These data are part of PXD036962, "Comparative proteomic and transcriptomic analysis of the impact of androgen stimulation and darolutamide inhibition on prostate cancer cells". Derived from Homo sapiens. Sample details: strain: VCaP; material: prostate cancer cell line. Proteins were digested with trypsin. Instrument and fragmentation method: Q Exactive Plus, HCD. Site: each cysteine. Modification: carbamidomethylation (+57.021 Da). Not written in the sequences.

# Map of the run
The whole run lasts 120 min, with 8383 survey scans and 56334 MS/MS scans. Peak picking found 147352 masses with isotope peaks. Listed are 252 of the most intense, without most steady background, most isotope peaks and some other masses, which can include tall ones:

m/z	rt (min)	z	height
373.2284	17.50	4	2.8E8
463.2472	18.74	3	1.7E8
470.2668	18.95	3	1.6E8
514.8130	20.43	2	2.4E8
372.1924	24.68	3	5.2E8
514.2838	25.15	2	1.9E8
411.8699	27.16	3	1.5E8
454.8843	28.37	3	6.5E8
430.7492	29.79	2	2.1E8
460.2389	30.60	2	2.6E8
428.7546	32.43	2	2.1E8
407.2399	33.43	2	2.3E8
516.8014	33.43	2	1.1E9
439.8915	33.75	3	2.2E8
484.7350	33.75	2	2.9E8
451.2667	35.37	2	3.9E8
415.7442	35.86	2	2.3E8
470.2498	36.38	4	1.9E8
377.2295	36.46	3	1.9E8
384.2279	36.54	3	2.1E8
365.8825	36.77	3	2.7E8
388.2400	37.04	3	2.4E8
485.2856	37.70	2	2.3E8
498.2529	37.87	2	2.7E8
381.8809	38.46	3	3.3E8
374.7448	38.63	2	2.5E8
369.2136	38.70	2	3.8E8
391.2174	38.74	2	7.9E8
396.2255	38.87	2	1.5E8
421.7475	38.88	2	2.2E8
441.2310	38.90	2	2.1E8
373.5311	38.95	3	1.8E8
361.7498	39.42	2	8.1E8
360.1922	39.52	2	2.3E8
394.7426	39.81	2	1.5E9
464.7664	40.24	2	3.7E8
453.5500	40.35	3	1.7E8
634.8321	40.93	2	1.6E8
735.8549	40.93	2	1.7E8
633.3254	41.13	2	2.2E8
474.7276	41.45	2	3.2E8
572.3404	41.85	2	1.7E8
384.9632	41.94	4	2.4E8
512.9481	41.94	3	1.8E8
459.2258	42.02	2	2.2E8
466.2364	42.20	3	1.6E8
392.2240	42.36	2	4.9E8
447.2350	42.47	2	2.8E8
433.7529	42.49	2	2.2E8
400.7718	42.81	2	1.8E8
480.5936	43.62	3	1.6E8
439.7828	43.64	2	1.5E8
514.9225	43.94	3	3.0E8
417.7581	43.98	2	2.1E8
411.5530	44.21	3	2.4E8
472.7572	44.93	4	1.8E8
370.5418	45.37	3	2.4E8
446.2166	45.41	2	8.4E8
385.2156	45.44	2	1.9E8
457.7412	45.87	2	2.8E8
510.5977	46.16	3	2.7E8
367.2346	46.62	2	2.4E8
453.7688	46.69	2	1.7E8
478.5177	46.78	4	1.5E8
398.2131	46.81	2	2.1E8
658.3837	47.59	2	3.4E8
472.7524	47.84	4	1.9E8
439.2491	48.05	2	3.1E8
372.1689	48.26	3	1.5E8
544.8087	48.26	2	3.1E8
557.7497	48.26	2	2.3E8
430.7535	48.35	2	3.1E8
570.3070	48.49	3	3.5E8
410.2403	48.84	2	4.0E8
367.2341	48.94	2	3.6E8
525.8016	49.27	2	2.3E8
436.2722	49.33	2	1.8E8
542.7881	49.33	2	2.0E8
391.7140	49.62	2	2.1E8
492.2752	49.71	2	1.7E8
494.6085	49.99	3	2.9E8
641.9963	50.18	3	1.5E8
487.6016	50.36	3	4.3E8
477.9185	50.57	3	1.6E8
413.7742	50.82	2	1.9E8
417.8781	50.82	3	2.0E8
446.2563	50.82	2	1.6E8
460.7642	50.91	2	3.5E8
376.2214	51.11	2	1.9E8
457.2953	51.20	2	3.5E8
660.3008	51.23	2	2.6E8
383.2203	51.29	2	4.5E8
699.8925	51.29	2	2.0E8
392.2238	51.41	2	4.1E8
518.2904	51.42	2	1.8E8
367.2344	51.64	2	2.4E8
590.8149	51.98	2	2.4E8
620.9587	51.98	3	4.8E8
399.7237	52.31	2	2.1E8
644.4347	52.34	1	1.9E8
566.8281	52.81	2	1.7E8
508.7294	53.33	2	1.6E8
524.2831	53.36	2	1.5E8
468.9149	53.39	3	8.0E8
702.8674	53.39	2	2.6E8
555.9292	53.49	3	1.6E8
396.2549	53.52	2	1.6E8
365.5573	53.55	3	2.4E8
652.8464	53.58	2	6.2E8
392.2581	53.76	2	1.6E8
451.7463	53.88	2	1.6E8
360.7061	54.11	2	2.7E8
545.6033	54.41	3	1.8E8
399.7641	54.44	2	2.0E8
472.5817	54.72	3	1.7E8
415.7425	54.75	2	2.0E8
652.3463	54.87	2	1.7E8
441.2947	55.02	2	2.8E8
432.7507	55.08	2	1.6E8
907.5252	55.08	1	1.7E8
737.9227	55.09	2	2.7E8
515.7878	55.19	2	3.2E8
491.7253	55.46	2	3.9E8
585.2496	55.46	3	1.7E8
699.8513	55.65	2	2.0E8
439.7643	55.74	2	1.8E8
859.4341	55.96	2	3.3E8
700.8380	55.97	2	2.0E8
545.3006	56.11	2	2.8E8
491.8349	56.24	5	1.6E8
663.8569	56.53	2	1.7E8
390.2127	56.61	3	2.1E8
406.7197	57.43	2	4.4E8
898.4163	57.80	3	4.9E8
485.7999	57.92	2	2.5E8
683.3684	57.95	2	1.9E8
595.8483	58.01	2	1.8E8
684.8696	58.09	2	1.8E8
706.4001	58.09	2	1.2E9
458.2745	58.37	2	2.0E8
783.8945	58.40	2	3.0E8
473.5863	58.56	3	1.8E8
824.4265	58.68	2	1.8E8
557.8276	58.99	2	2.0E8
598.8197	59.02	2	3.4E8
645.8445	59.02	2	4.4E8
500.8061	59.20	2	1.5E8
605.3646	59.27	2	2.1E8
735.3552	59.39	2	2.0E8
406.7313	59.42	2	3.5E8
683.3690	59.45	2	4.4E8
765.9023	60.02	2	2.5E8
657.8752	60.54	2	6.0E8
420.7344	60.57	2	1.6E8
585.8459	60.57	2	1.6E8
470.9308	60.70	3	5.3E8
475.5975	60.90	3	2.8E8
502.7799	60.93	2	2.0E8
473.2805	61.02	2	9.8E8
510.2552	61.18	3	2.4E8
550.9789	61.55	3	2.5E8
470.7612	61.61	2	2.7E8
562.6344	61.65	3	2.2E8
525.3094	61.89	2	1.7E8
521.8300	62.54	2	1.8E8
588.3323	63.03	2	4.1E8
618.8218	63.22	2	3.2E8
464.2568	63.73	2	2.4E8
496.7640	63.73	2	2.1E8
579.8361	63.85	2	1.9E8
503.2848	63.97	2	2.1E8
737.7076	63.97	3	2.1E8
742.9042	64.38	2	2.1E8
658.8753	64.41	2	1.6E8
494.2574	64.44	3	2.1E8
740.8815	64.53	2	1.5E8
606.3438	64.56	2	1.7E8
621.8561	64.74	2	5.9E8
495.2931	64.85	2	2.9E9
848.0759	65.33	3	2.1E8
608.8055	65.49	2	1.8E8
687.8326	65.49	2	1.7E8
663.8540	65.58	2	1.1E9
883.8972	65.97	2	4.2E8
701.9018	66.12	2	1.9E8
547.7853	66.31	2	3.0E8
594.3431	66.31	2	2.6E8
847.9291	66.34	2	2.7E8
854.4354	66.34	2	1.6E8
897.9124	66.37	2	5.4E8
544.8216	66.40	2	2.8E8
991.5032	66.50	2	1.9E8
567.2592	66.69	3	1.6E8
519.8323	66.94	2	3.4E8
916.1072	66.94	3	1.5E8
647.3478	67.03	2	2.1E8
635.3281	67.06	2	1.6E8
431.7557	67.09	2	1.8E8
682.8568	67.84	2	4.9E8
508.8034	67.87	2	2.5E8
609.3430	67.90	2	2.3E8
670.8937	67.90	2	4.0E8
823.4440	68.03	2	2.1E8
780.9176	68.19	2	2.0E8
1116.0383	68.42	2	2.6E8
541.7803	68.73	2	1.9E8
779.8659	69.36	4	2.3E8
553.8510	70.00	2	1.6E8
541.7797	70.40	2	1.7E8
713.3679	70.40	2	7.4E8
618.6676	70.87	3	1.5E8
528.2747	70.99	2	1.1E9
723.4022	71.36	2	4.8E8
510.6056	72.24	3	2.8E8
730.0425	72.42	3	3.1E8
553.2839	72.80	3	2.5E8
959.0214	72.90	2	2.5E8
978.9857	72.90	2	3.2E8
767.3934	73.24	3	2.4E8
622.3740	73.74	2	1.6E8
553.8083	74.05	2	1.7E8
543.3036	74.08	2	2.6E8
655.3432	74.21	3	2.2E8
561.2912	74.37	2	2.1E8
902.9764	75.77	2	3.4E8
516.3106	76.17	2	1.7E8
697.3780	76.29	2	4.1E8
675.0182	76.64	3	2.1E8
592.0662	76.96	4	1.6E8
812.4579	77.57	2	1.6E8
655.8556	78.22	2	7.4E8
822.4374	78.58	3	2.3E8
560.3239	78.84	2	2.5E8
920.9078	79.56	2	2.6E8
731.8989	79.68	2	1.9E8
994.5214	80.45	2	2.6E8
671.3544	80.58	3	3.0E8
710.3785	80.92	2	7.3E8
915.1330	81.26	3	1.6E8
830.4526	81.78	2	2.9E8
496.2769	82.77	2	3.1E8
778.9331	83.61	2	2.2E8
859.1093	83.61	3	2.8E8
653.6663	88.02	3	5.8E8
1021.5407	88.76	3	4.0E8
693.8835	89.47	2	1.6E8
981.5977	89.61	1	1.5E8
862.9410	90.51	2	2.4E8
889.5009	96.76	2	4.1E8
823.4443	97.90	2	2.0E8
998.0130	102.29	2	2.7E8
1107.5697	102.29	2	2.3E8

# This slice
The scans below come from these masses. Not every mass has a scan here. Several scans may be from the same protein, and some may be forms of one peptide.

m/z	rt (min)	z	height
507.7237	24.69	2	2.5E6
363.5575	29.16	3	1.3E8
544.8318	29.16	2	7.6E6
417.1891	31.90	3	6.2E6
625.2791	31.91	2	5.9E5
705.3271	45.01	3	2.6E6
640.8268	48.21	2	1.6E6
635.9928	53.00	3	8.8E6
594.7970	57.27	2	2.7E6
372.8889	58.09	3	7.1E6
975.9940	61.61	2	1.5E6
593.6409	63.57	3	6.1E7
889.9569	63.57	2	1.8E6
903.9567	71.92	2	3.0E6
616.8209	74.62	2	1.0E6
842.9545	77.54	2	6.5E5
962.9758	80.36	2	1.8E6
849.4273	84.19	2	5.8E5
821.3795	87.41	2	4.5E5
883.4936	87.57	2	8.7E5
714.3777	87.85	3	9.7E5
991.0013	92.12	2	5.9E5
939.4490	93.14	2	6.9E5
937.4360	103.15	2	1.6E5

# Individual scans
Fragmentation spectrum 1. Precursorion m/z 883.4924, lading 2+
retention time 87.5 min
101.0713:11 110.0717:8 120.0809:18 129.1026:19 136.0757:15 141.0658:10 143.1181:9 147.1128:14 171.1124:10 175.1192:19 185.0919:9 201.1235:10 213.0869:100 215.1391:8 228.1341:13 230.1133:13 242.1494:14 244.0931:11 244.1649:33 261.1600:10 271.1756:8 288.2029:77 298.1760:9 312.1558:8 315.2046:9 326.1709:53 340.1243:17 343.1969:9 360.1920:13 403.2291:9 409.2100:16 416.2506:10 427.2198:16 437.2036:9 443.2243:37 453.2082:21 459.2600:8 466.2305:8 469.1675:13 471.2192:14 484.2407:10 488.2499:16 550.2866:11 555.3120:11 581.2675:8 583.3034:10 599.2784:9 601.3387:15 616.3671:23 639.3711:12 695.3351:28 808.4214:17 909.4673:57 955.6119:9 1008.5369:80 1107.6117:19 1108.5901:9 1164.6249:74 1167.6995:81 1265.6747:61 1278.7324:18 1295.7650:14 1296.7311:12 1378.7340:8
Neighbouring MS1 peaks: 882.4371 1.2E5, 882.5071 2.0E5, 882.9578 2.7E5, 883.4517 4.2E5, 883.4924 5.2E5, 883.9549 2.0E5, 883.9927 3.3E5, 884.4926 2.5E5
Top hit: GN[Deamidated]AGGIQPDLLISLTAPK
Probability correct: 0.98
Source protein: NAD(P)H-hydrate epimerase (NAXE, Q8NCW5)
Peak assignments:
101.0713 → immonium Q
129.1026 → y1-H2O
147.1128 → y1
228.1341 → internal GGI
244.0931 → b3
244.1649 → y2
298.1760 → y3-NH3
315.2046 → y3
326.1709 → internal PDL
340.1243 → b5-H2O
416.2506 → y4
443.2243 → a6
453.2082 → b6-H2O
471.2192 → b6
581.2675 → b7-H2O
599.2784 → b7
616.3671 → y6
639.3711 → y12-H2O++
955.6119 → y9
1167.6995 → y11
1278.7324 → y12-NH3
1295.7650 → y12

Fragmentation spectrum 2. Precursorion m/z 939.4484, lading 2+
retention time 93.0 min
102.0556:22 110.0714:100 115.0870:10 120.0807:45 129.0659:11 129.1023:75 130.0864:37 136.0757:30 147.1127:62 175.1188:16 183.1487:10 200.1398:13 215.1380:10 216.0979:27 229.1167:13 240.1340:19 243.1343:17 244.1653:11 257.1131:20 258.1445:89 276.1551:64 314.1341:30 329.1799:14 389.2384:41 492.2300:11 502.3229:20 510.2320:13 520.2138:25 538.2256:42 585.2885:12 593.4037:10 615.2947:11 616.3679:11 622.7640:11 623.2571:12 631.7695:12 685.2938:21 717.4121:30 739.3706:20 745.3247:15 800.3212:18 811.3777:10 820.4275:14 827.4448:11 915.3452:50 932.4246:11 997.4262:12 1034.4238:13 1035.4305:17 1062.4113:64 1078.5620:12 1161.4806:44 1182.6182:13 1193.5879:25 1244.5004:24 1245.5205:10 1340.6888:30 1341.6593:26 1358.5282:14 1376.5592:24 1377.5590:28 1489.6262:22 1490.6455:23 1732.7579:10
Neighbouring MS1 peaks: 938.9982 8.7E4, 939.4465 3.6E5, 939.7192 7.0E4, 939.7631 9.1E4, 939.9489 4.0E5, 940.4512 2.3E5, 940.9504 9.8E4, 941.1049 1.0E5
Top hit: [Formyl]-EVGSHFDDFVTNLIEK
Probability correct: 0.85
Source protein: Sterol O-acyltransferase 1 (SOAT1, P35610)
Peak assignments:
102.0556 → immonium E
110.0714 → immonium H
120.0807 → immonium F
129.1023 → y1-H2O
130.0864 → y1-NH3
147.1127 → y1
215.1380 → internal IE-CO
216.0979 → internal TN
229.1167 → a2
243.1343 → internal IE
257.1131 → b2
258.1445 → y2-H2O
276.1551 → y2
314.1341 → b3
329.1799 → internal TNL
389.2384 → y3
502.3229 → y4
510.2320 → a5
520.2138 → b5-H2O
538.2256 → b5
616.3679 → y5
622.7640 → b11-H2O++
631.7695 → b11++
685.2938 → b6
717.4121 → y6
739.3706 → y12++
745.3247 → b13++
800.3212 → b7
915.3452 → b8
1034.4238 → a9
1035.4305 → a9 iso1
1062.4113 → b9
1161.4806 → b10

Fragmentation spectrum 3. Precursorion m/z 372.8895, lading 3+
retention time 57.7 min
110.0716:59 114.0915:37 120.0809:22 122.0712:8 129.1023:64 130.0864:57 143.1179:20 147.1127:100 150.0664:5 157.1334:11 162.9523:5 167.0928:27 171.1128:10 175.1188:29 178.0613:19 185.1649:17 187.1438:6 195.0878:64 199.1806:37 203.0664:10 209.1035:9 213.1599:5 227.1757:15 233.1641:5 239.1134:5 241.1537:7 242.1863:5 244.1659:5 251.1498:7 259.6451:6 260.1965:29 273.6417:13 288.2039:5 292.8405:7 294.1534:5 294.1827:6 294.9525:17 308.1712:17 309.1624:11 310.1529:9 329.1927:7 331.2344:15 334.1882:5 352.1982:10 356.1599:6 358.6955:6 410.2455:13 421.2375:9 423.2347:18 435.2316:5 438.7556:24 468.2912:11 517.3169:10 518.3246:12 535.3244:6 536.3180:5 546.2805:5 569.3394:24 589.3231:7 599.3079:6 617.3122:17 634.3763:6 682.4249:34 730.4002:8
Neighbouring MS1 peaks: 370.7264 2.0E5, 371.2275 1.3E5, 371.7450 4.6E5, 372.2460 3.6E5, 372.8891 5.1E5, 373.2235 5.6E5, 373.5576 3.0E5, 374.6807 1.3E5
Top hit: [Formyl]-IVGHLTHALK
Probability correct: 0.85
Source protein: Acetyl-CoA acetyltransferase, mitochondrial (ACAT1, P24752)
Peak assignments:
110.0716 → immonium H
114.0915 → a1
129.1023 → y1-H2O
130.0864 → y1-NH3
147.1127 → y1
213.1599 → a2
241.1537 → b2
242.1863 → y2-H2O
260.1965 → y2
292.8405 → y8+++
294.1534 → internal VGH
308.1712 → internal GHL
310.1529 → internal THA
331.2344 → y3
334.1882 → internal HLT-H2O
352.1982 → internal HLT
410.2455 → y7++
423.2347 → internal LTHA
435.2316 → b4
438.7556 → y8++
468.2912 → y4
569.3394 → y5
682.4249 → y6

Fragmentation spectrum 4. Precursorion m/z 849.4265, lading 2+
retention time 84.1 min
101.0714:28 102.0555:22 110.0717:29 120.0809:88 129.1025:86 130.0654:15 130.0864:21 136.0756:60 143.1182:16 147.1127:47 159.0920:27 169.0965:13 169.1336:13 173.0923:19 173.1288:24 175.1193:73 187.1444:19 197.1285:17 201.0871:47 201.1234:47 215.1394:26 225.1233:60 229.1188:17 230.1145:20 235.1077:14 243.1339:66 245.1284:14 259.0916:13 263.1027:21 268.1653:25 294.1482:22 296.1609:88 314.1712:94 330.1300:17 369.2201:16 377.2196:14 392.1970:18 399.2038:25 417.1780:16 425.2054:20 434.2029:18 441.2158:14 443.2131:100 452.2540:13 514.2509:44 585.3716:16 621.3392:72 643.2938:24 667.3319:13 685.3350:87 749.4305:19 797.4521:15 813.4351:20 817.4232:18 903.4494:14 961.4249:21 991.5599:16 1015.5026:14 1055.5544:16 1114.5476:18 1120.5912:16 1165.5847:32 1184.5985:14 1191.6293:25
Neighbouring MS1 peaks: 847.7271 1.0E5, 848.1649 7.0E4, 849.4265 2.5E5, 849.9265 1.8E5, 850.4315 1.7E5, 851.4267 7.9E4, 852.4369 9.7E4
Top hit: [Formyl]-LTAEAEELKPFFM[Oxidation]K
Probability correct: 0.90
Source protein: Sterol O-acyltransferase 1 (SOAT1, P35610)
Peak assignments:
102.0555 → immonium E
120.0809 → immonium F
129.1025 → y1-H2O
130.0864 → y1-NH3
147.1127 → y1
173.0923 → internal TA
201.0871 → internal AE
215.1394 → a2
225.1233 → b2-H2O
243.1339 → b2
245.1284 → internal PF
259.0916 → internal EE
294.1482 → y2
296.1609 → b3-H2O
314.1712 → b3
330.1300 → internal EAE
377.2196 → y3-CH4SO
392.1970 → internal PFF
425.2054 → b4-H2O
441.2158 → y3
443.2131 → b4
514.2509 → b5
621.3392 → y5-CH4SO
643.2938 → b6
685.3350 → y5
749.4305 → y6-CH4SO
813.4351 → y6
817.4232 → p-CH4SO++
991.5599 → y8-CH4SO
1055.5544 → y8
1184.5985 → y9

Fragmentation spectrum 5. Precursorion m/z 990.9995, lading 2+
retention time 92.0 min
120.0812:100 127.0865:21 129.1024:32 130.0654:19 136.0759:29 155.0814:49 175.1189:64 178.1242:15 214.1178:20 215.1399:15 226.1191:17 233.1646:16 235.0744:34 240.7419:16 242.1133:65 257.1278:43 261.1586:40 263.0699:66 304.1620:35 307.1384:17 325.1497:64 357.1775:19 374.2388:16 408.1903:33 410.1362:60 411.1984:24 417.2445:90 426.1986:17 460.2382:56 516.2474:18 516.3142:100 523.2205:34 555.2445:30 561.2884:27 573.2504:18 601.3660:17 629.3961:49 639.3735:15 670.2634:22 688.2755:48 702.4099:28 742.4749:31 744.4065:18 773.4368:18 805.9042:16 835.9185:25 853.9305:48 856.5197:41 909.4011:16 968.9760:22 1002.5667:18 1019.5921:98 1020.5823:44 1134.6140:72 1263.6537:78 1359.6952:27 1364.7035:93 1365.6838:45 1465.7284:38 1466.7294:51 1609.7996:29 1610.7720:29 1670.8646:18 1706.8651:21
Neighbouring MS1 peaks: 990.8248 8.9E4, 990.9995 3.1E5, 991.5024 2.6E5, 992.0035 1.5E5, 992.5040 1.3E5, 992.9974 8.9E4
Top hit: N[Deamidated]M[Oxidation]FLVGEGDSVITQVLNK
Probability correct: 0.90
Source protein: PC4 and SFRS1-interacting protein (PSIP1, O75475)
Peak assignments:
120.0812 → immonium F
129.1024 → y1-H2O
235.0744 → a2
261.1586 → y2
263.0699 → b2
374.2388 → y3
410.1362 → b3
523.2205 → b4
601.3660 → y5
702.4099 → y6
1359.6952 → y13

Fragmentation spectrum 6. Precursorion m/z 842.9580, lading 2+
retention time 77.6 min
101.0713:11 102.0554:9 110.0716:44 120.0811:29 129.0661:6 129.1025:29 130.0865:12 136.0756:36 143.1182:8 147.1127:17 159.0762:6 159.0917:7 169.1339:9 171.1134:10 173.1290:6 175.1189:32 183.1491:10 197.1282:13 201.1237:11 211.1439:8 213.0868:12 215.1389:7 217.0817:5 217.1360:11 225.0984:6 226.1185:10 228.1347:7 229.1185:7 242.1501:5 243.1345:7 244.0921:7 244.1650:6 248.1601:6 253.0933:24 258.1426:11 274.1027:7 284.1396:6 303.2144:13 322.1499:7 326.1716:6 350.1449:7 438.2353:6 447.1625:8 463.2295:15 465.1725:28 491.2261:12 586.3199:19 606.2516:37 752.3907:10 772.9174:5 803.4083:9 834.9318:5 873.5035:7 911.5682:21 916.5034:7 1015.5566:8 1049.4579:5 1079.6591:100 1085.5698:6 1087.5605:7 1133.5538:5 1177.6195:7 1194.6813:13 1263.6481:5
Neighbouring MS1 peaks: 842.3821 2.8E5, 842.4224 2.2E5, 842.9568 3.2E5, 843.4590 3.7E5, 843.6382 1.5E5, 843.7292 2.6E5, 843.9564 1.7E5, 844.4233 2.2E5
Top hit: unidentified

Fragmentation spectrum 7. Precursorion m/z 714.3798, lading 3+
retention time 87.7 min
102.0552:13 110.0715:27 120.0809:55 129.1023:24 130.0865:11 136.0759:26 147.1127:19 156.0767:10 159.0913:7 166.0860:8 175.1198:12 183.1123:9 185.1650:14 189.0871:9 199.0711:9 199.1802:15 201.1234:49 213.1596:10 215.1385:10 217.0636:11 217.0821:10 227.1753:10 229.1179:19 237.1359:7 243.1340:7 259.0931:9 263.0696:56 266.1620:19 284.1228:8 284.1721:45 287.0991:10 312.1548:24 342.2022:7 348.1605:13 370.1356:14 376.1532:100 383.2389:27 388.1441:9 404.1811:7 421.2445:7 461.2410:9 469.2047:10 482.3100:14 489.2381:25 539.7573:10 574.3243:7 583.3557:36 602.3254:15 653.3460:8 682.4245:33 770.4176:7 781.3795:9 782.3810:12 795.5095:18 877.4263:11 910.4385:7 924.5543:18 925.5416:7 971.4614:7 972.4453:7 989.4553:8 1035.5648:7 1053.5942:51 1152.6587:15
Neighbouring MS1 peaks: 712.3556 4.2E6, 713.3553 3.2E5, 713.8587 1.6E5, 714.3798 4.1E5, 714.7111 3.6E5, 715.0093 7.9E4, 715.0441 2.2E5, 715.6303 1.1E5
Top hit: M[Oxidation]DILLN[Deamidated]GNTVEELVTVVHK
Probability correct: 0.80
Competing matches: M[Oxidation]DILLNGN[Deamidated]TVEELVTVVHK, 0.10
Source protein: Translation factor GUF1, mitochondrial (GUF1, Q8N442)
Peak assignments (first sequence):
102.0552 → immonium E
110.0715 → immonium H
129.1023 → y1-H2O
130.0865 → y1-NH3
147.1127 → y1
183.1123 → internal TV-H2O
185.1650 → internal LV-CO
199.0711 → b2-CH4SO
199.1802 → internal IL-CO
201.1234 → internal TV
213.1596 → internal LV
215.1385 → internal EL-CO
227.1753 → internal IL
229.1179 → internal DI
237.1359 → internal VH
243.1340 → internal EL
259.0931 → internal EE
263.0696 → b2
266.1620 → y2-H2O
284.1721 → y2
287.0991 → internal N[Deamidated]GN
312.1548 → b3-CH4SO
342.2022 → internal DIL
348.1605 → a3
376.1532 → b3
383.2389 → y3
388.1441 → internal N[Deamidated]GNT
461.2410 → a4
482.3100 → y4
489.2381 → b4
574.3243 → a5
583.3557 → y5
602.3254 → b5
653.3460 → b6-CH4SO
682.4245 → y6
795.5095 → y7
924.5543 → y8
989.4553 → b9
1053.5942 → y9
1152.6587 → y10

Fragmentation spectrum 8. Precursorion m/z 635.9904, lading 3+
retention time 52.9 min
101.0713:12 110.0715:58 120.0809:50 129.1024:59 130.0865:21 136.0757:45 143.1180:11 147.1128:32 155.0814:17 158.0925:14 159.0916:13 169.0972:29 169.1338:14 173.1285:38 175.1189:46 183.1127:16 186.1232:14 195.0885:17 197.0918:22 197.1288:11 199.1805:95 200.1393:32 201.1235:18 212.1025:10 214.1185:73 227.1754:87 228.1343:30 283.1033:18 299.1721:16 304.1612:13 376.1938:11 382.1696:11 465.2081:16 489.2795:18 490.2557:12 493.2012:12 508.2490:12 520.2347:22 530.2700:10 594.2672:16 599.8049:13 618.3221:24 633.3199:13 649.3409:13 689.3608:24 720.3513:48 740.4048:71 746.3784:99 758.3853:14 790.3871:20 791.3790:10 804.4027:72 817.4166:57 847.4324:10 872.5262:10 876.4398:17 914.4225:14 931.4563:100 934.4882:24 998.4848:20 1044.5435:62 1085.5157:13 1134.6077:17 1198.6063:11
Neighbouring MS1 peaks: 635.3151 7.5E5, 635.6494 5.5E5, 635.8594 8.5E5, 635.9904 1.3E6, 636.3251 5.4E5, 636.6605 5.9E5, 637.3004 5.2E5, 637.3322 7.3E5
Top hit: VNIN[Ammonia-loss]GGAVSLGHPIGM[Oxidation]SGAR
Probability correct: 0.35
Source protein: Acetyl-CoA acetyltransferase, mitochondrial (ACAT1, P24752), if the peptide is right
Peak assignments:
110.0715 → immonium H
158.0925 → y1-NH3
175.1189 → y1
186.1232 → a2
197.0918 → b2-NH3
214.1185 → b2
228.1343 → internal GAV
283.1033 → internal N[Ammonia-loss]GGA
382.1696 → internal NIN[Ammonia-loss]G
530.2700 → y6-CH4SO
594.2672 → y6
599.8049 → y12++
649.3409 → y13++
740.4048 → y8-CH4SO
758.3853 → y17-CH4SO++
790.3871 → y17++
804.4027 → y8
934.4882 → y10-CH4SO
998.4848 → y10
1134.6077 → y12-CH4SO
1198.6063 → y12

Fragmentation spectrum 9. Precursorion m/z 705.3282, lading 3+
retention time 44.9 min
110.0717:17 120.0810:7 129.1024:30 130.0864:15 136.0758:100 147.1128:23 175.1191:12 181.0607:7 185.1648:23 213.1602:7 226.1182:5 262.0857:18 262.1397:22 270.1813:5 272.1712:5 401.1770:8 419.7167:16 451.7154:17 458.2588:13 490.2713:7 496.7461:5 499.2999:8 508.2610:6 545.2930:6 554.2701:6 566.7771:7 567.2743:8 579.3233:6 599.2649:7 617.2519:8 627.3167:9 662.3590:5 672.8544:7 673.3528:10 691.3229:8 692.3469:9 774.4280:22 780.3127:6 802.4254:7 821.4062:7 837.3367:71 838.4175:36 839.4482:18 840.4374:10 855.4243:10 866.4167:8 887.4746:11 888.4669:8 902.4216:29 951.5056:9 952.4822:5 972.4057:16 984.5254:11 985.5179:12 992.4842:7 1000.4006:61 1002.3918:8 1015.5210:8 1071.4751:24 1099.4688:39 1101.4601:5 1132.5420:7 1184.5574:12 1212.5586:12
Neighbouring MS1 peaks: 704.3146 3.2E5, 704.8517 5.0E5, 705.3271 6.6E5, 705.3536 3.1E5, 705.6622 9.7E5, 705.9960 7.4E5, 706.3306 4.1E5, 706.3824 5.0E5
Top hit: REDESYGYVLPNHM[Oxidation]M[Oxidation]LK
Probability correct: 0.99
Source protein: Exosome complex component 10 (EXOSC10, Q01780)
Peak assignments:
110.0717 → immonium H
129.1024 → y1-H2O
130.0864 → y1-NH3
136.0758 → immonium Y
147.1128 → y1
185.1648 → internal VL-CO
213.1602 → internal VL
401.1770 → b3
419.7167 → y7-CH4SO++
451.7154 → y7++
490.2713 → y4-CH4SO
508.2610 → y8++
554.2701 → y4
617.2519 → b5
691.3229 → y5
780.3127 → b6
837.3367 → b7
902.4216 → y7
951.5056 → y8-CH4SO
972.4057 → a8
1000.4006 → b8
1071.4751 → a9
1099.4688 → b9
1184.5574 → a10
1212.5586 → b10

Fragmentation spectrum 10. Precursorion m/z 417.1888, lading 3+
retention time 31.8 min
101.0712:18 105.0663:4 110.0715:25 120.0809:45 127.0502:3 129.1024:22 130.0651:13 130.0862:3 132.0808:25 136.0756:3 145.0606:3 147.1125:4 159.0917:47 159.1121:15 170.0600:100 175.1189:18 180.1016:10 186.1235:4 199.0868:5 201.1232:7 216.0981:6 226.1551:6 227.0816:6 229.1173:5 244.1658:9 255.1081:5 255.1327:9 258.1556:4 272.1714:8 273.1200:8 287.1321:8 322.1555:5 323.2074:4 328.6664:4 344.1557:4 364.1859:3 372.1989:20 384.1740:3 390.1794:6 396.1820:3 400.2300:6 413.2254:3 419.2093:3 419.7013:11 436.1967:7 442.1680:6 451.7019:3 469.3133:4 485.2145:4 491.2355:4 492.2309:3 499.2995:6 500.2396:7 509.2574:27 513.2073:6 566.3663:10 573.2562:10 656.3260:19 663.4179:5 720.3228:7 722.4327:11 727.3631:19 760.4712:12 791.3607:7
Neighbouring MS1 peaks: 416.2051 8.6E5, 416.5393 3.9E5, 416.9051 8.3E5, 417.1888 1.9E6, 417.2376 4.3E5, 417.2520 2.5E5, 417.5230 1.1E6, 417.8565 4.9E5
Top hit: WGSQAFHNM[Oxidation]R
Probability correct: 0.99
Source protein: Cytoplasmic aconitate hydratase (ACO1, P21399)
Peak assignments:
101.0712 → immonium Q
110.0715 → immonium H
120.0809 → immonium F
159.0917 → immonium W
175.1189 → y1
255.1081 → internal GSQ-H2O
255.1327 → y4-CH4SO++
258.1556 → y2-CH4SO
273.1200 → internal GSQ
287.1321 → y4++
322.1555 → y2
344.1557 → internal GSQA
364.1859 → y6-CH4SO++
372.1989 → y3-CH4SO
396.1820 → y6++
436.1967 → y3
442.1680 → b4-NH3
451.7019 → y7-NH3++
509.2574 → y4-CH4SO
513.2073 → b5-NH3
573.2562 → y4
656.3260 → y5-CH4SO
720.3228 → y5
727.3631 → y6-CH4SO
791.3607 → y6
Further peaks fit a co-eluting peptide: VEIM[Oxidation]PPPPKPK [z=3] - y1 147.1125, b2 229.1173, y2 244.1658, y4 469.3133, y5 566.3663, y6 663.4179, y7 760.4712

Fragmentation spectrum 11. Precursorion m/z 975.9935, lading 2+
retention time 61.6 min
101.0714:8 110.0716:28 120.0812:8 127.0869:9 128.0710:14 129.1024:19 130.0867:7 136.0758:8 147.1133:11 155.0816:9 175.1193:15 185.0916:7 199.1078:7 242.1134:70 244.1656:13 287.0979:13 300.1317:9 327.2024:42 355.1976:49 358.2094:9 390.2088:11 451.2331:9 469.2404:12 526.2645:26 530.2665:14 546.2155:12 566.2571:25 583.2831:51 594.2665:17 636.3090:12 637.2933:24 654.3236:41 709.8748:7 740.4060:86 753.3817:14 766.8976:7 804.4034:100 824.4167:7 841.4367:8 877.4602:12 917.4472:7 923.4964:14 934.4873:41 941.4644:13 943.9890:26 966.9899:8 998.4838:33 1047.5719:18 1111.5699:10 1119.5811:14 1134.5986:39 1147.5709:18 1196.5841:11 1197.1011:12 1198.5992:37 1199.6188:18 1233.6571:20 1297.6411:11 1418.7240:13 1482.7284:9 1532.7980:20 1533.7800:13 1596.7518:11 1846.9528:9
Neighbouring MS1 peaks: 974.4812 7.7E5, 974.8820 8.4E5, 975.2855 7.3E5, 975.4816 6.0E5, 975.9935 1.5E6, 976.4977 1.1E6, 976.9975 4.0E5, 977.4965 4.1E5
Top hit: [Formyl]-VNINGGAVSLGHPIGM[Oxidation]SGAR
Probability correct: 0.85
Source protein: Acetyl-CoA acetyltransferase, mitochondrial (ACAT1, P24752)
Peak assignments:
110.0716 → immonium H
128.0710 → b1
175.1193 → y1
242.1134 → b2
300.1317 → internal NGGA
327.2024 → a3
355.1976 → b3
390.2088 → y4
451.2331 → b4-H2O
469.2404 → b4
526.2645 → b5
530.2665 → y6-CH4SO
566.2571 → b6-NH3
583.2831 → b6
594.2665 → y6
636.3090 → b7-H2O
637.2933 → b7-NH3
654.3236 → b7
740.4060 → y8-CH4SO
753.3817 → b8
804.4034 → y8
877.4602 → y9-CH4SO
934.4873 → y10-CH4SO
941.4644 → y9
943.9890 → p-CH4SO++
966.9899 → p-H2O++
998.4838 → y10
1047.5719 → y11-CH4SO
1111.5699 → y11
1134.5986 → y12-CH4SO
1198.5992 → y12
1532.7980 → y17-CH4SO

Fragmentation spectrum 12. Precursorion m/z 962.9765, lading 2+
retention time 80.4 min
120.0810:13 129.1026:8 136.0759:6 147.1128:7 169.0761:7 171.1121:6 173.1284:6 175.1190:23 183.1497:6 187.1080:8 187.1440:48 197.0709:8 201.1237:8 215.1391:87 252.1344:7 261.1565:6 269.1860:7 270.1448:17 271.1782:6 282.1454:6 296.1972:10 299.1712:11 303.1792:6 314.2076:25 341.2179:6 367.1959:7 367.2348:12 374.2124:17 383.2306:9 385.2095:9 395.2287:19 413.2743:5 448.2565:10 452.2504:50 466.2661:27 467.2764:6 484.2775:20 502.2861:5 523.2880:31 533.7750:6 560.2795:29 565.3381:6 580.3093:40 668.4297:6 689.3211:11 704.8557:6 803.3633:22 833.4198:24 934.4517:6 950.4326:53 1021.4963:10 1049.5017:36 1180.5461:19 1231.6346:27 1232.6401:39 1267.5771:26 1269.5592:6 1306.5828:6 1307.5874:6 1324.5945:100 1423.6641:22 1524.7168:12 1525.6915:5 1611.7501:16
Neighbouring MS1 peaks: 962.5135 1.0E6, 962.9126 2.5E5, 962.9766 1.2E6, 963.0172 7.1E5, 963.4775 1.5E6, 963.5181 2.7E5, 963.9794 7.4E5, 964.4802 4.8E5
Top hit: TLVSTVGSMVFNEGEAQR
Probability correct: 0.99
Source protein: Ribosome-binding protein 1 (RRBP1, Q9P2E9)
Peak assignments:
120.0810 → immonium F
173.1284 → internal TV-CO
175.1190 → y1
187.1080 → internal VS
187.1440 → a2
201.1237 → internal TV
215.1391 → b2
296.1972 → b3-H2O
303.1792 → y2
314.2076 → b3
374.2124 → y3
383.2306 → b4-H2O
484.2775 → b5-H2O
502.2861 → b5
560.2795 → y5
689.3211 → y6
803.3633 → y7
950.4326 → y8
1049.5017 → y9
1180.5461 → y10
1267.5771 → y11
1306.5828 → y12-H2O
1307.5874 → y12-H2O iso1
1324.5945 → y12
1423.6641 → y13
1524.7168 → y14
1611.7501 → y15

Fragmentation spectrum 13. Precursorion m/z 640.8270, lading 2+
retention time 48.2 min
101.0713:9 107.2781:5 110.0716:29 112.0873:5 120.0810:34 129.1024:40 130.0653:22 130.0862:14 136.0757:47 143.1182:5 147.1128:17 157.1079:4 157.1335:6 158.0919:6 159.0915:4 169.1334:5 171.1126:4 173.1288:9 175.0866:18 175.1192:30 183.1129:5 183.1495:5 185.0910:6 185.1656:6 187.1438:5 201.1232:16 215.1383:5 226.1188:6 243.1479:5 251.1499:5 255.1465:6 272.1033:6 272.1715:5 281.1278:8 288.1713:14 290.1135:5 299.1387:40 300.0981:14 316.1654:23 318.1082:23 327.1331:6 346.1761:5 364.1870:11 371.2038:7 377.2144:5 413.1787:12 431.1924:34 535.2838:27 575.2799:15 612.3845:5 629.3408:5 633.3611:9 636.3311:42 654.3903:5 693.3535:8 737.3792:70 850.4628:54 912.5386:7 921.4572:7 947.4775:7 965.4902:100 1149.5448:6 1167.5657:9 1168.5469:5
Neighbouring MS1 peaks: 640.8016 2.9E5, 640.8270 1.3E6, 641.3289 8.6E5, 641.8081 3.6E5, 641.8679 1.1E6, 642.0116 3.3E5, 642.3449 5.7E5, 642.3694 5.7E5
Top hit: LW[Oxidation]DLTTGTTTR
Probability correct: 0.90
Source protein: Small ribosomal subunit protein RACK1 (RACK1, P63244)
Peak assignments:
112.0873 → immonium R-NH3
157.1079 → y1-H2O
158.0919 → y1-NH3
159.0915 → immonium W
175.1192 → y1
187.1438 → internal LT-CO
215.1383 → internal LT
288.1713 → a2
290.1135 → internal W[Oxidation]D-CO
316.1654 → b2
318.1082 → internal W[Oxidation]D
377.2144 → y3
413.1787 → b3-H2O
431.1924 → b3
535.2838 → y5
575.2799 → y10-H2O++
636.3311 → y6
737.3792 → y7
850.4628 → y8
947.4775 → y9-H2O
965.4902 → y9
1149.5448 → y10-H2O
1167.5657 → y10

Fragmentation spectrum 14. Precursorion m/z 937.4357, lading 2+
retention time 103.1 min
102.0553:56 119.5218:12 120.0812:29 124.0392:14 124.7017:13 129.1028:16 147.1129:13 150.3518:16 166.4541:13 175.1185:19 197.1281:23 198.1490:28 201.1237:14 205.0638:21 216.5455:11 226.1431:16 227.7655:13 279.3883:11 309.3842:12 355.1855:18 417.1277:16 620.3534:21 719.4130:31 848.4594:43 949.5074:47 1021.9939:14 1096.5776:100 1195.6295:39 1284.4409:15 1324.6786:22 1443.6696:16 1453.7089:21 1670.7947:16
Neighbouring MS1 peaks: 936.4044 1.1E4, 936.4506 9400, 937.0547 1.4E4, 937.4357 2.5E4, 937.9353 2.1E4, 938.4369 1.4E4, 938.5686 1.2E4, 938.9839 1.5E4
Top hit: GM[Oxidation]SEEEVFTEVANLFR
Probability correct: 0.99
Source protein: Paired amphipathic helix protein Sin3b (SIN3B, O75182)
Peak assignments:
102.0553 → immonium E
120.0812 → immonium F
175.1185 → y1
205.0638 → b2
620.3534 → y5
719.4130 → y6
848.4594 → y7
949.5074 → y8
1096.5776 → y9
1195.6295 → y10
1324.6786 → y11
1453.7089 → y12

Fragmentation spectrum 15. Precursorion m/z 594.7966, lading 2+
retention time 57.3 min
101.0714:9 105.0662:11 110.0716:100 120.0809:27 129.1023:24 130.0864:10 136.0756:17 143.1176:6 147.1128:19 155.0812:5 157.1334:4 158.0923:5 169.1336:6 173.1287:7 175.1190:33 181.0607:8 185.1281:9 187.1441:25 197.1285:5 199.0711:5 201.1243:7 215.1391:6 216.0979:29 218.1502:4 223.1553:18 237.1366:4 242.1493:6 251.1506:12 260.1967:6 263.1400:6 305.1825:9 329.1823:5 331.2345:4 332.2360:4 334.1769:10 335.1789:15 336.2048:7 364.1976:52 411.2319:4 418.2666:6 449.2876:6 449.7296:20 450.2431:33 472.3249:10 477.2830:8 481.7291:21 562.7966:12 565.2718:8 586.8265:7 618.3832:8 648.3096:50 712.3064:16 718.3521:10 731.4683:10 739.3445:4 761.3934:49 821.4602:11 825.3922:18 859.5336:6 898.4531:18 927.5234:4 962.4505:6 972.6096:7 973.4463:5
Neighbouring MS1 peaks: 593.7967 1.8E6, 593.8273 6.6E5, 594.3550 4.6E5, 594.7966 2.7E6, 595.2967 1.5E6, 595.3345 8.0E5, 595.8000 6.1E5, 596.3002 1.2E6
Top hit: [Formyl]-VVHIM[Oxidation]DFQR
Probability correct: 0.85
Source protein: Matrin-3 (MATR3, P43243)
Peak assignments:
101.0714 → immonium Q
110.0716 → immonium H
120.0809 → immonium F
158.0923 → y1-NH3
175.1190 → y1
336.2048 → a3
364.1976 → b3
449.2876 → a4
449.7296 → y7-CH4SO++
450.2431 → y3
477.2830 → b4
481.7291 → y7++
562.7966 → p-CH4SO++
565.2718 → y4
648.3096 → y5-CH4SO
712.3064 → y5
739.3445 → b6
761.3934 → y6-CH4SO
825.3922 → y6
898.4531 → y7-CH4SO
962.4505 → y7

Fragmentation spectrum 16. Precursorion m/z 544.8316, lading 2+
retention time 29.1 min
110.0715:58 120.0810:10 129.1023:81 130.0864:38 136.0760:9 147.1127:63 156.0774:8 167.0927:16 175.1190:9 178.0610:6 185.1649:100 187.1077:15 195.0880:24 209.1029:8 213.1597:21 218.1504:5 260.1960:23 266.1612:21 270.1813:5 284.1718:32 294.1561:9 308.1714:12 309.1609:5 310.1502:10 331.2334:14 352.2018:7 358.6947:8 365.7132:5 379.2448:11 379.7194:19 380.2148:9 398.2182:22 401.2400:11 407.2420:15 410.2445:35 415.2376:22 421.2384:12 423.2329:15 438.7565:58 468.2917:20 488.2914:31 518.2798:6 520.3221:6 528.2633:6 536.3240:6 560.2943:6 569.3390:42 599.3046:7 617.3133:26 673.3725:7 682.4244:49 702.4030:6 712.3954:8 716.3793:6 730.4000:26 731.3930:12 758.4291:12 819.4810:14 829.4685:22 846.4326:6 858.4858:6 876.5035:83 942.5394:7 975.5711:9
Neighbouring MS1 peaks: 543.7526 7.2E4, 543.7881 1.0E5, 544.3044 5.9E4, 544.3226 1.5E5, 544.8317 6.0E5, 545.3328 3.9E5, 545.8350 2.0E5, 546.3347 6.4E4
Compared with scan 3, this peptide measures about 28.00 Da lighter. Recurring here: scan 3's y1, y2, y3, y4, y5, y6, y7++ and y8++. Moved by the same mass: scan 3's b2 to 213.1597, b4 to 407.2420.
Top hit: IVGHLTHALK
Probability correct: 0.99
Source protein: Acetyl-CoA acetyltransferase, mitochondrial (ACAT1, P24752)
Peak assignments:
110.0715 → immonium H
129.1023 → y1-H2O
130.0864 → y1-NH3
147.1127 → y1
167.0927 → internal GH-CO
185.1649 → a2
195.0880 → internal GH
209.1029 → internal HA
213.1597 → b2
260.1960 → y2
270.1813 → b3
294.1561 → internal VGH
308.1714 → internal GHL
310.1502 → internal THA
331.2334 → y3
379.2448 → a4
379.7194 → b7++
401.2400 → y7-H2O++
407.2420 → b4
410.2445 → y7++
415.2376 → b8++
423.2329 → internal LTHA
438.7565 → y8++
468.2917 → y4
488.2914 → y9++
520.3221 → b5
536.3240 → p-NH3++
569.3390 → y5
682.4244 → y6
758.4291 → b7
819.4810 → y7
829.4685 → b8
858.4858 → y8-H2O
876.5035 → y8
975.5711 → y9

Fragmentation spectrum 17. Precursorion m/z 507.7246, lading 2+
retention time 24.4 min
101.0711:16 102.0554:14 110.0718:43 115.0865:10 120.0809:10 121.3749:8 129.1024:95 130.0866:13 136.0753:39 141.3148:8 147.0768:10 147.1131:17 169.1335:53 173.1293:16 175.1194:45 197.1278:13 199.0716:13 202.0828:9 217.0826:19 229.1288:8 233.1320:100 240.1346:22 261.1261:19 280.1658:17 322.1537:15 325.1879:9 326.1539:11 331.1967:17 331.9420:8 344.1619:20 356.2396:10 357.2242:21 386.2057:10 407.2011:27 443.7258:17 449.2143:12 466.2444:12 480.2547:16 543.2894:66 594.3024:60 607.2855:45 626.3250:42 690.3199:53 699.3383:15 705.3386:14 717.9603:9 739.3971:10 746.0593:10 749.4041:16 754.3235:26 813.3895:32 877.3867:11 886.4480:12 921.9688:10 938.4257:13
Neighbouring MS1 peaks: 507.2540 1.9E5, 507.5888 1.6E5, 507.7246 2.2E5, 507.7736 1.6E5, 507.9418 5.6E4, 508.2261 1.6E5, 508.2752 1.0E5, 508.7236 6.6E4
Top hit: IM[Oxidation]CSSICK
Probability correct: 0.90
Source protein: Protein lin-54 homolog (LIN54, Q6MZP7) (or a close relative)
Peak assignments:
129.1024 → y1-H2O
130.0866 → y1-NH3
147.1131 → y1
197.1278 → b2-CH4SO
233.1320 → a2
261.1261 → b2
594.3024 → y5
754.3235 → y6

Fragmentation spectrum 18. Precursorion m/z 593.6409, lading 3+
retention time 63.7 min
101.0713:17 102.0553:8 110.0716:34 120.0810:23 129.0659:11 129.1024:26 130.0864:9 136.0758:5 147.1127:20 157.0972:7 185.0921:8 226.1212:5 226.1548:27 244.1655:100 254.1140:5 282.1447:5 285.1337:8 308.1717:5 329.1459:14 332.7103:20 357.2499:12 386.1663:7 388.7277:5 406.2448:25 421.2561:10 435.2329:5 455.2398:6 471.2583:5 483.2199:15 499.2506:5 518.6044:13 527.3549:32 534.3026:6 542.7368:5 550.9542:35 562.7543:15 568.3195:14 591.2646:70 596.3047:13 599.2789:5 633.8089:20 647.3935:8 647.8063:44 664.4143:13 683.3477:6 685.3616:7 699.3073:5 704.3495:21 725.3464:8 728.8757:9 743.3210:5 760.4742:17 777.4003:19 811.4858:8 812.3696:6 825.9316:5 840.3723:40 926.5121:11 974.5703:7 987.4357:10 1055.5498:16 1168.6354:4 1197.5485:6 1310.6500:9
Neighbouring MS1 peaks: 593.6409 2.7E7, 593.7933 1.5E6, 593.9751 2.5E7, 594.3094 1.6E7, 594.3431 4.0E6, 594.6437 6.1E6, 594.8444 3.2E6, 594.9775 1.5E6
Top hit: GAPPSSNIEDFHGLLPK
Probability correct: 0.99
Source protein: Matrin-3 (MATR3, P43243)
Peak assignments:
101.0713 → a2
102.0553 → immonium E
110.0716 → immonium H
120.0810 → immonium F
129.0659 → b2
129.1024 → y1-H2O
130.0864 → y1-NH3
147.1127 → y1
157.0972 → internal PS-CO
185.0921 → internal PS
226.1212 → b3
226.1548 → y2-H2O
244.1655 → y2
282.1447 → internal PPS
285.1337 → internal FH
308.1717 → internal HGL
332.7103 → y6++
357.2499 → y3
386.1663 → internal PSSN
406.2448 → y7++
421.2561 → internal HGLL
455.2398 → internal FHGL
483.2199 → internal PPSSN
499.2506 → internal PSSNI
518.6044 → y14+++
527.3549 → y5
550.9542 → y15+++
596.3047 → internal PPSSNI
647.3935 → y6-NH3
664.4143 → y6
685.3616 → y12++
728.8757 → y13++
777.4003 → y14++
811.4858 → y7
825.9316 → y15++
926.5121 → y8
1055.5498 → y9
1168.6354 → y10

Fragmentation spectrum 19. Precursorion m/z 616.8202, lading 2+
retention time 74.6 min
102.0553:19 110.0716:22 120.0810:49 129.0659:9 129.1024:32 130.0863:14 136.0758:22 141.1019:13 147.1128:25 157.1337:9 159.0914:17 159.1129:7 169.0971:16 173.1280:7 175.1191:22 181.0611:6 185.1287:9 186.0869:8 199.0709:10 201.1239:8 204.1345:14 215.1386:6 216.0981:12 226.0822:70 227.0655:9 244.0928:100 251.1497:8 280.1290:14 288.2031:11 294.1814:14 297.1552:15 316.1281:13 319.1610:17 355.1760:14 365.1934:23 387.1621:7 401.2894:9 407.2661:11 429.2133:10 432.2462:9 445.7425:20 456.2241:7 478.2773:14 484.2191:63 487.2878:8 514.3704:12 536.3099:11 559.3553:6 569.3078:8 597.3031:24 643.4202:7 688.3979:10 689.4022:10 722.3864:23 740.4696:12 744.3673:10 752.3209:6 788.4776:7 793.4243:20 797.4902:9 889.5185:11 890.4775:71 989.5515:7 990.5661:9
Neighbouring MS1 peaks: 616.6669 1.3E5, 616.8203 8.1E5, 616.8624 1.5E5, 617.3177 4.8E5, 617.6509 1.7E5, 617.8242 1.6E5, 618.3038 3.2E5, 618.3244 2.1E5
Top hit: ENVPAWEIFK
Probability correct: 0.99
Source protein: RNA helicase aquarius (AQR, O60306)
Peak assignments:
102.0553 → a1
120.0810 → immonium F
129.1024 → y1-H2O
130.0863 → y1-NH3
141.1019 → internal PA-CO
147.1128 → y1
159.0914 → immonium W
169.0971 → internal PA
216.0981 → a2
226.0822 → b2-H2O
227.0655 → b2-NH3
244.0928 → b2
294.1814 → y2
316.1281 → internal WE
355.1760 → internal PAW
407.2661 → y3
429.2133 → internal WEI
445.7425 → y7++
484.2191 → internal PAWE
536.3099 → y4
597.3031 → internal PAWEI
722.3864 → y5
744.3673 → internal PAWEIF
793.4243 → y6
890.4775 → y7
989.5515 → y8
Further peaks fit a co-eluting peptide: NLHIPTMENGPELILR [z=3] - y1 175.1191, y2 288.2031, b3 365.1934, y3 401.2894, b4 478.2773, y4 514.3704, y6 740.4696, y7 797.4902

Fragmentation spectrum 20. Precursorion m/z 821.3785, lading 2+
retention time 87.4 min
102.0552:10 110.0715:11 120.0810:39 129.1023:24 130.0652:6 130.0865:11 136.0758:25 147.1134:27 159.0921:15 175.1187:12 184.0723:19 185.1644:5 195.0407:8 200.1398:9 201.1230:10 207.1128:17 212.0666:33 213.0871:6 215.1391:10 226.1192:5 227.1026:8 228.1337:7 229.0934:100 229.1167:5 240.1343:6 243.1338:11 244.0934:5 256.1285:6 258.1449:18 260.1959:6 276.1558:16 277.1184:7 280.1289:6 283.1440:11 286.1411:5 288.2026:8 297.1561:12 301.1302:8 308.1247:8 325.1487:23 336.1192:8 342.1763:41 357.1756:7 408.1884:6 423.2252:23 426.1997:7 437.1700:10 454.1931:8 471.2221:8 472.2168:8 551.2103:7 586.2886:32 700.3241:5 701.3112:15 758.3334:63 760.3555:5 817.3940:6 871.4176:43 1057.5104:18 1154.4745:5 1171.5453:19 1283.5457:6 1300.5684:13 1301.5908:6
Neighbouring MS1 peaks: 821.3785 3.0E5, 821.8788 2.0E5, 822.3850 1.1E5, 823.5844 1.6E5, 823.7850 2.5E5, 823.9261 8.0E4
Top hit: NNLENWIGDYFEK
Probability correct: 0.99
Source protein: Cytoplasmic dynein 2 heavy chain 1 (DYNC2H1, Q8NCM8)
Peak assignments:
102.0552 → immonium E
120.0810 → immonium F
129.1023 → y1-H2O
130.0865 → y1-NH3
136.0758 → immonium Y
147.1134 → y1
159.0921 → immonium W
200.1398 → internal NL-CO
212.0666 → b2-NH3
215.1391 → internal LE-CO
228.1337 → internal NL
229.0934 → b2
243.1338 → internal LE
244.0934 → internal EN
258.1449 → y2-H2O
276.1558 → y2
277.1184 → internal FE
286.1411 → internal IGD
301.1302 → internal NW
325.1487 → b3-NH3
336.1192 → internal GDY
342.1763 → b3
357.1756 → internal NLE
423.2252 → y3
454.1931 → b4-NH3
471.2221 → b4
472.2168 → internal WIGD
586.2886 → y4
701.3112 → y5
758.3334 → y6
871.4176 → y7
1057.5104 → y8
1171.5453 → y9
1283.5457 → y10-NH3
1300.5684 → y10

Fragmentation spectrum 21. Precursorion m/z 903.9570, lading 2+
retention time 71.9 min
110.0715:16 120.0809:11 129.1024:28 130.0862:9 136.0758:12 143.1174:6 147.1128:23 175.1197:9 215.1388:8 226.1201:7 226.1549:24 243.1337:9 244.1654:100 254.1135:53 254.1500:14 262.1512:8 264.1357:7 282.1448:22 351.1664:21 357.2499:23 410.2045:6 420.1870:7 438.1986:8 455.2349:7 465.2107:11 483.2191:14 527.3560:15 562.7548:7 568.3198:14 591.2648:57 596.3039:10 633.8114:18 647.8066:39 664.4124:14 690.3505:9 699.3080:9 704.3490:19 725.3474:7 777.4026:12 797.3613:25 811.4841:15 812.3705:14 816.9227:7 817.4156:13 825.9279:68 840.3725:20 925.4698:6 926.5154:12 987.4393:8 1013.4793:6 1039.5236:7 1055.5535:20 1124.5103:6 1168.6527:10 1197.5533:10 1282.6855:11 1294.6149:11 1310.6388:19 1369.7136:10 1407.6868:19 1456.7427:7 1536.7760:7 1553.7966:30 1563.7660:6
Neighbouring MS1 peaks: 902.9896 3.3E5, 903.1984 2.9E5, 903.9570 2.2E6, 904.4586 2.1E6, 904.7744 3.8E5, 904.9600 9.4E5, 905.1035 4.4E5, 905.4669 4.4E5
Compared with scan 18, the neutral mass is about 28.00 Da heavier. Recurring here: that scan's y3, y5, y6, y7, y8, y9, y14++ and y15++. Shifted by that mass: that scan's b3 to 254.1135.
Top hit: [Formyl]-GAPPSSNIEDFHGLLPK
Probability correct: 0.90
Source protein: Matrin-3 (MATR3, P43243)
Peak assignments:
110.0715 → immonium H
120.0809 → immonium F
129.1024 → y1-H2O
130.0862 → y1-NH3
147.1128 → y1
215.1388 → internal IE-CO
226.1201 → a3
226.1549 → y2-H2O
243.1337 → internal IE
244.1654 → y2
254.1135 → b3
264.1357 → internal PPS-H2O
282.1448 → internal PPS
351.1664 → b4
357.2499 → y3
410.2045 → a5
420.1870 → b5-H2O
438.1986 → b5
483.2191 → internal PPSSN
527.3560 → y5
596.3039 → internal PPSSNI
664.4124 → y6
777.4026 → y14++
811.4841 → y7
816.9227 → y15-H2O++
817.4156 → y15-NH3++
825.9279 → y15++
926.5154 → y8
1055.5535 → y9
1282.6855 → y11
1369.7136 → y12
1456.7427 → y13
1536.7760 → y14-NH3
1553.7966 → y14

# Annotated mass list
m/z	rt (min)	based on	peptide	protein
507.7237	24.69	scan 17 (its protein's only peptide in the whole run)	IM[Oxidation]CSSICK	LIN54 (or a close relative) (rests on one peptide)
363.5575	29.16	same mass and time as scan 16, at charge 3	IVGHLTHALK	ACAT1
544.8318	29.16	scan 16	IVGHLTHALK	ACAT1
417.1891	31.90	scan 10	WGSQAFHNM[Oxidation]R	ACO1
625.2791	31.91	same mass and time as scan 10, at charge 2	WGSQAFHNM[Oxidation]R	ACO1
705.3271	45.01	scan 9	REDESYGYVLPNHM[Oxidation]M[Oxidation]LK	EXOSC10
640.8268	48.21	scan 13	LW[Oxidation]DLTTGTTTR	RACK1
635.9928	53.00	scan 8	VNIN[Ammonia-loss]GGAVSLGHPIGM[Oxidation]SGAR (only a guess)	ACAT1, if the peptide is right
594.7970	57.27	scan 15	[Formyl]-VVHIM[Oxidation]DFQR	MATR3
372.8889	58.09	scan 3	[Formyl]-IVGHLTHALK	ACAT1
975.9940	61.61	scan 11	[Formyl]-VNINGGAVSLGHPIGM[Oxidation]SGAR	ACAT1
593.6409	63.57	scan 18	GAPPSSNIEDFHGLLPK	MATR3
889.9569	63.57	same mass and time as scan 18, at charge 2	GAPPSSNIEDFHGLLPK	MATR3
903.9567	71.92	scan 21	[Formyl]-GAPPSSNIEDFHGLLPK	MATR3
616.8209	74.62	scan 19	ENVPAWEIFK	AQR
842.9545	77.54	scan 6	not assigned	-
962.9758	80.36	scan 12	TLVSTVGSMVFNEGEAQR	RRBP1
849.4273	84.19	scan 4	[Formyl]-LTAEAEELKPFFM[Oxidation]K	SOAT1
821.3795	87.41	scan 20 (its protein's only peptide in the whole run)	NNLENWIGDYFEK	DYNC2H1 (rests on one peptide)
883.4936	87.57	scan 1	GN[Deamidated]AGGIQPDLLISLTAPK	NAXE
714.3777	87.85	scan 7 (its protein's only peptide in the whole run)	M[Oxidation]DILLN[Deamidated]GNTVEELVTVVHK (site uncertain)	GUF1 (rests on one peptide)
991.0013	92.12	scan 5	N[Deamidated]M[Oxidation]FLVGEGDSVITQVLNK	PSIP1
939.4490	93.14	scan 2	[Formyl]-EVGSHFDDFVTNLIEK	SOAT1
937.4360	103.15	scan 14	GM[Oxidation]SEEEVFTEVANLFR	SIN3B

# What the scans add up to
- Scans 2 and 4: 2 peptides of Sterol O-acyltransferase 1 (SOAT1, P35610). These scans cover residues 54-83 of its 550 residues.
- Scans 3, 11 and 16: 2 peptides of Acetyl-CoA acetyltransferase, mitochondrial (ACAT1, P24752). These scans cover residues 374-403 of its 427 residues. Scan 8 may belong here too.
- Scans 15, 18 and 21: 2 peptides of Matrin-3 (MATR3, P43243). These scans cover residues 271-287 and 399-407 of its 847 residues.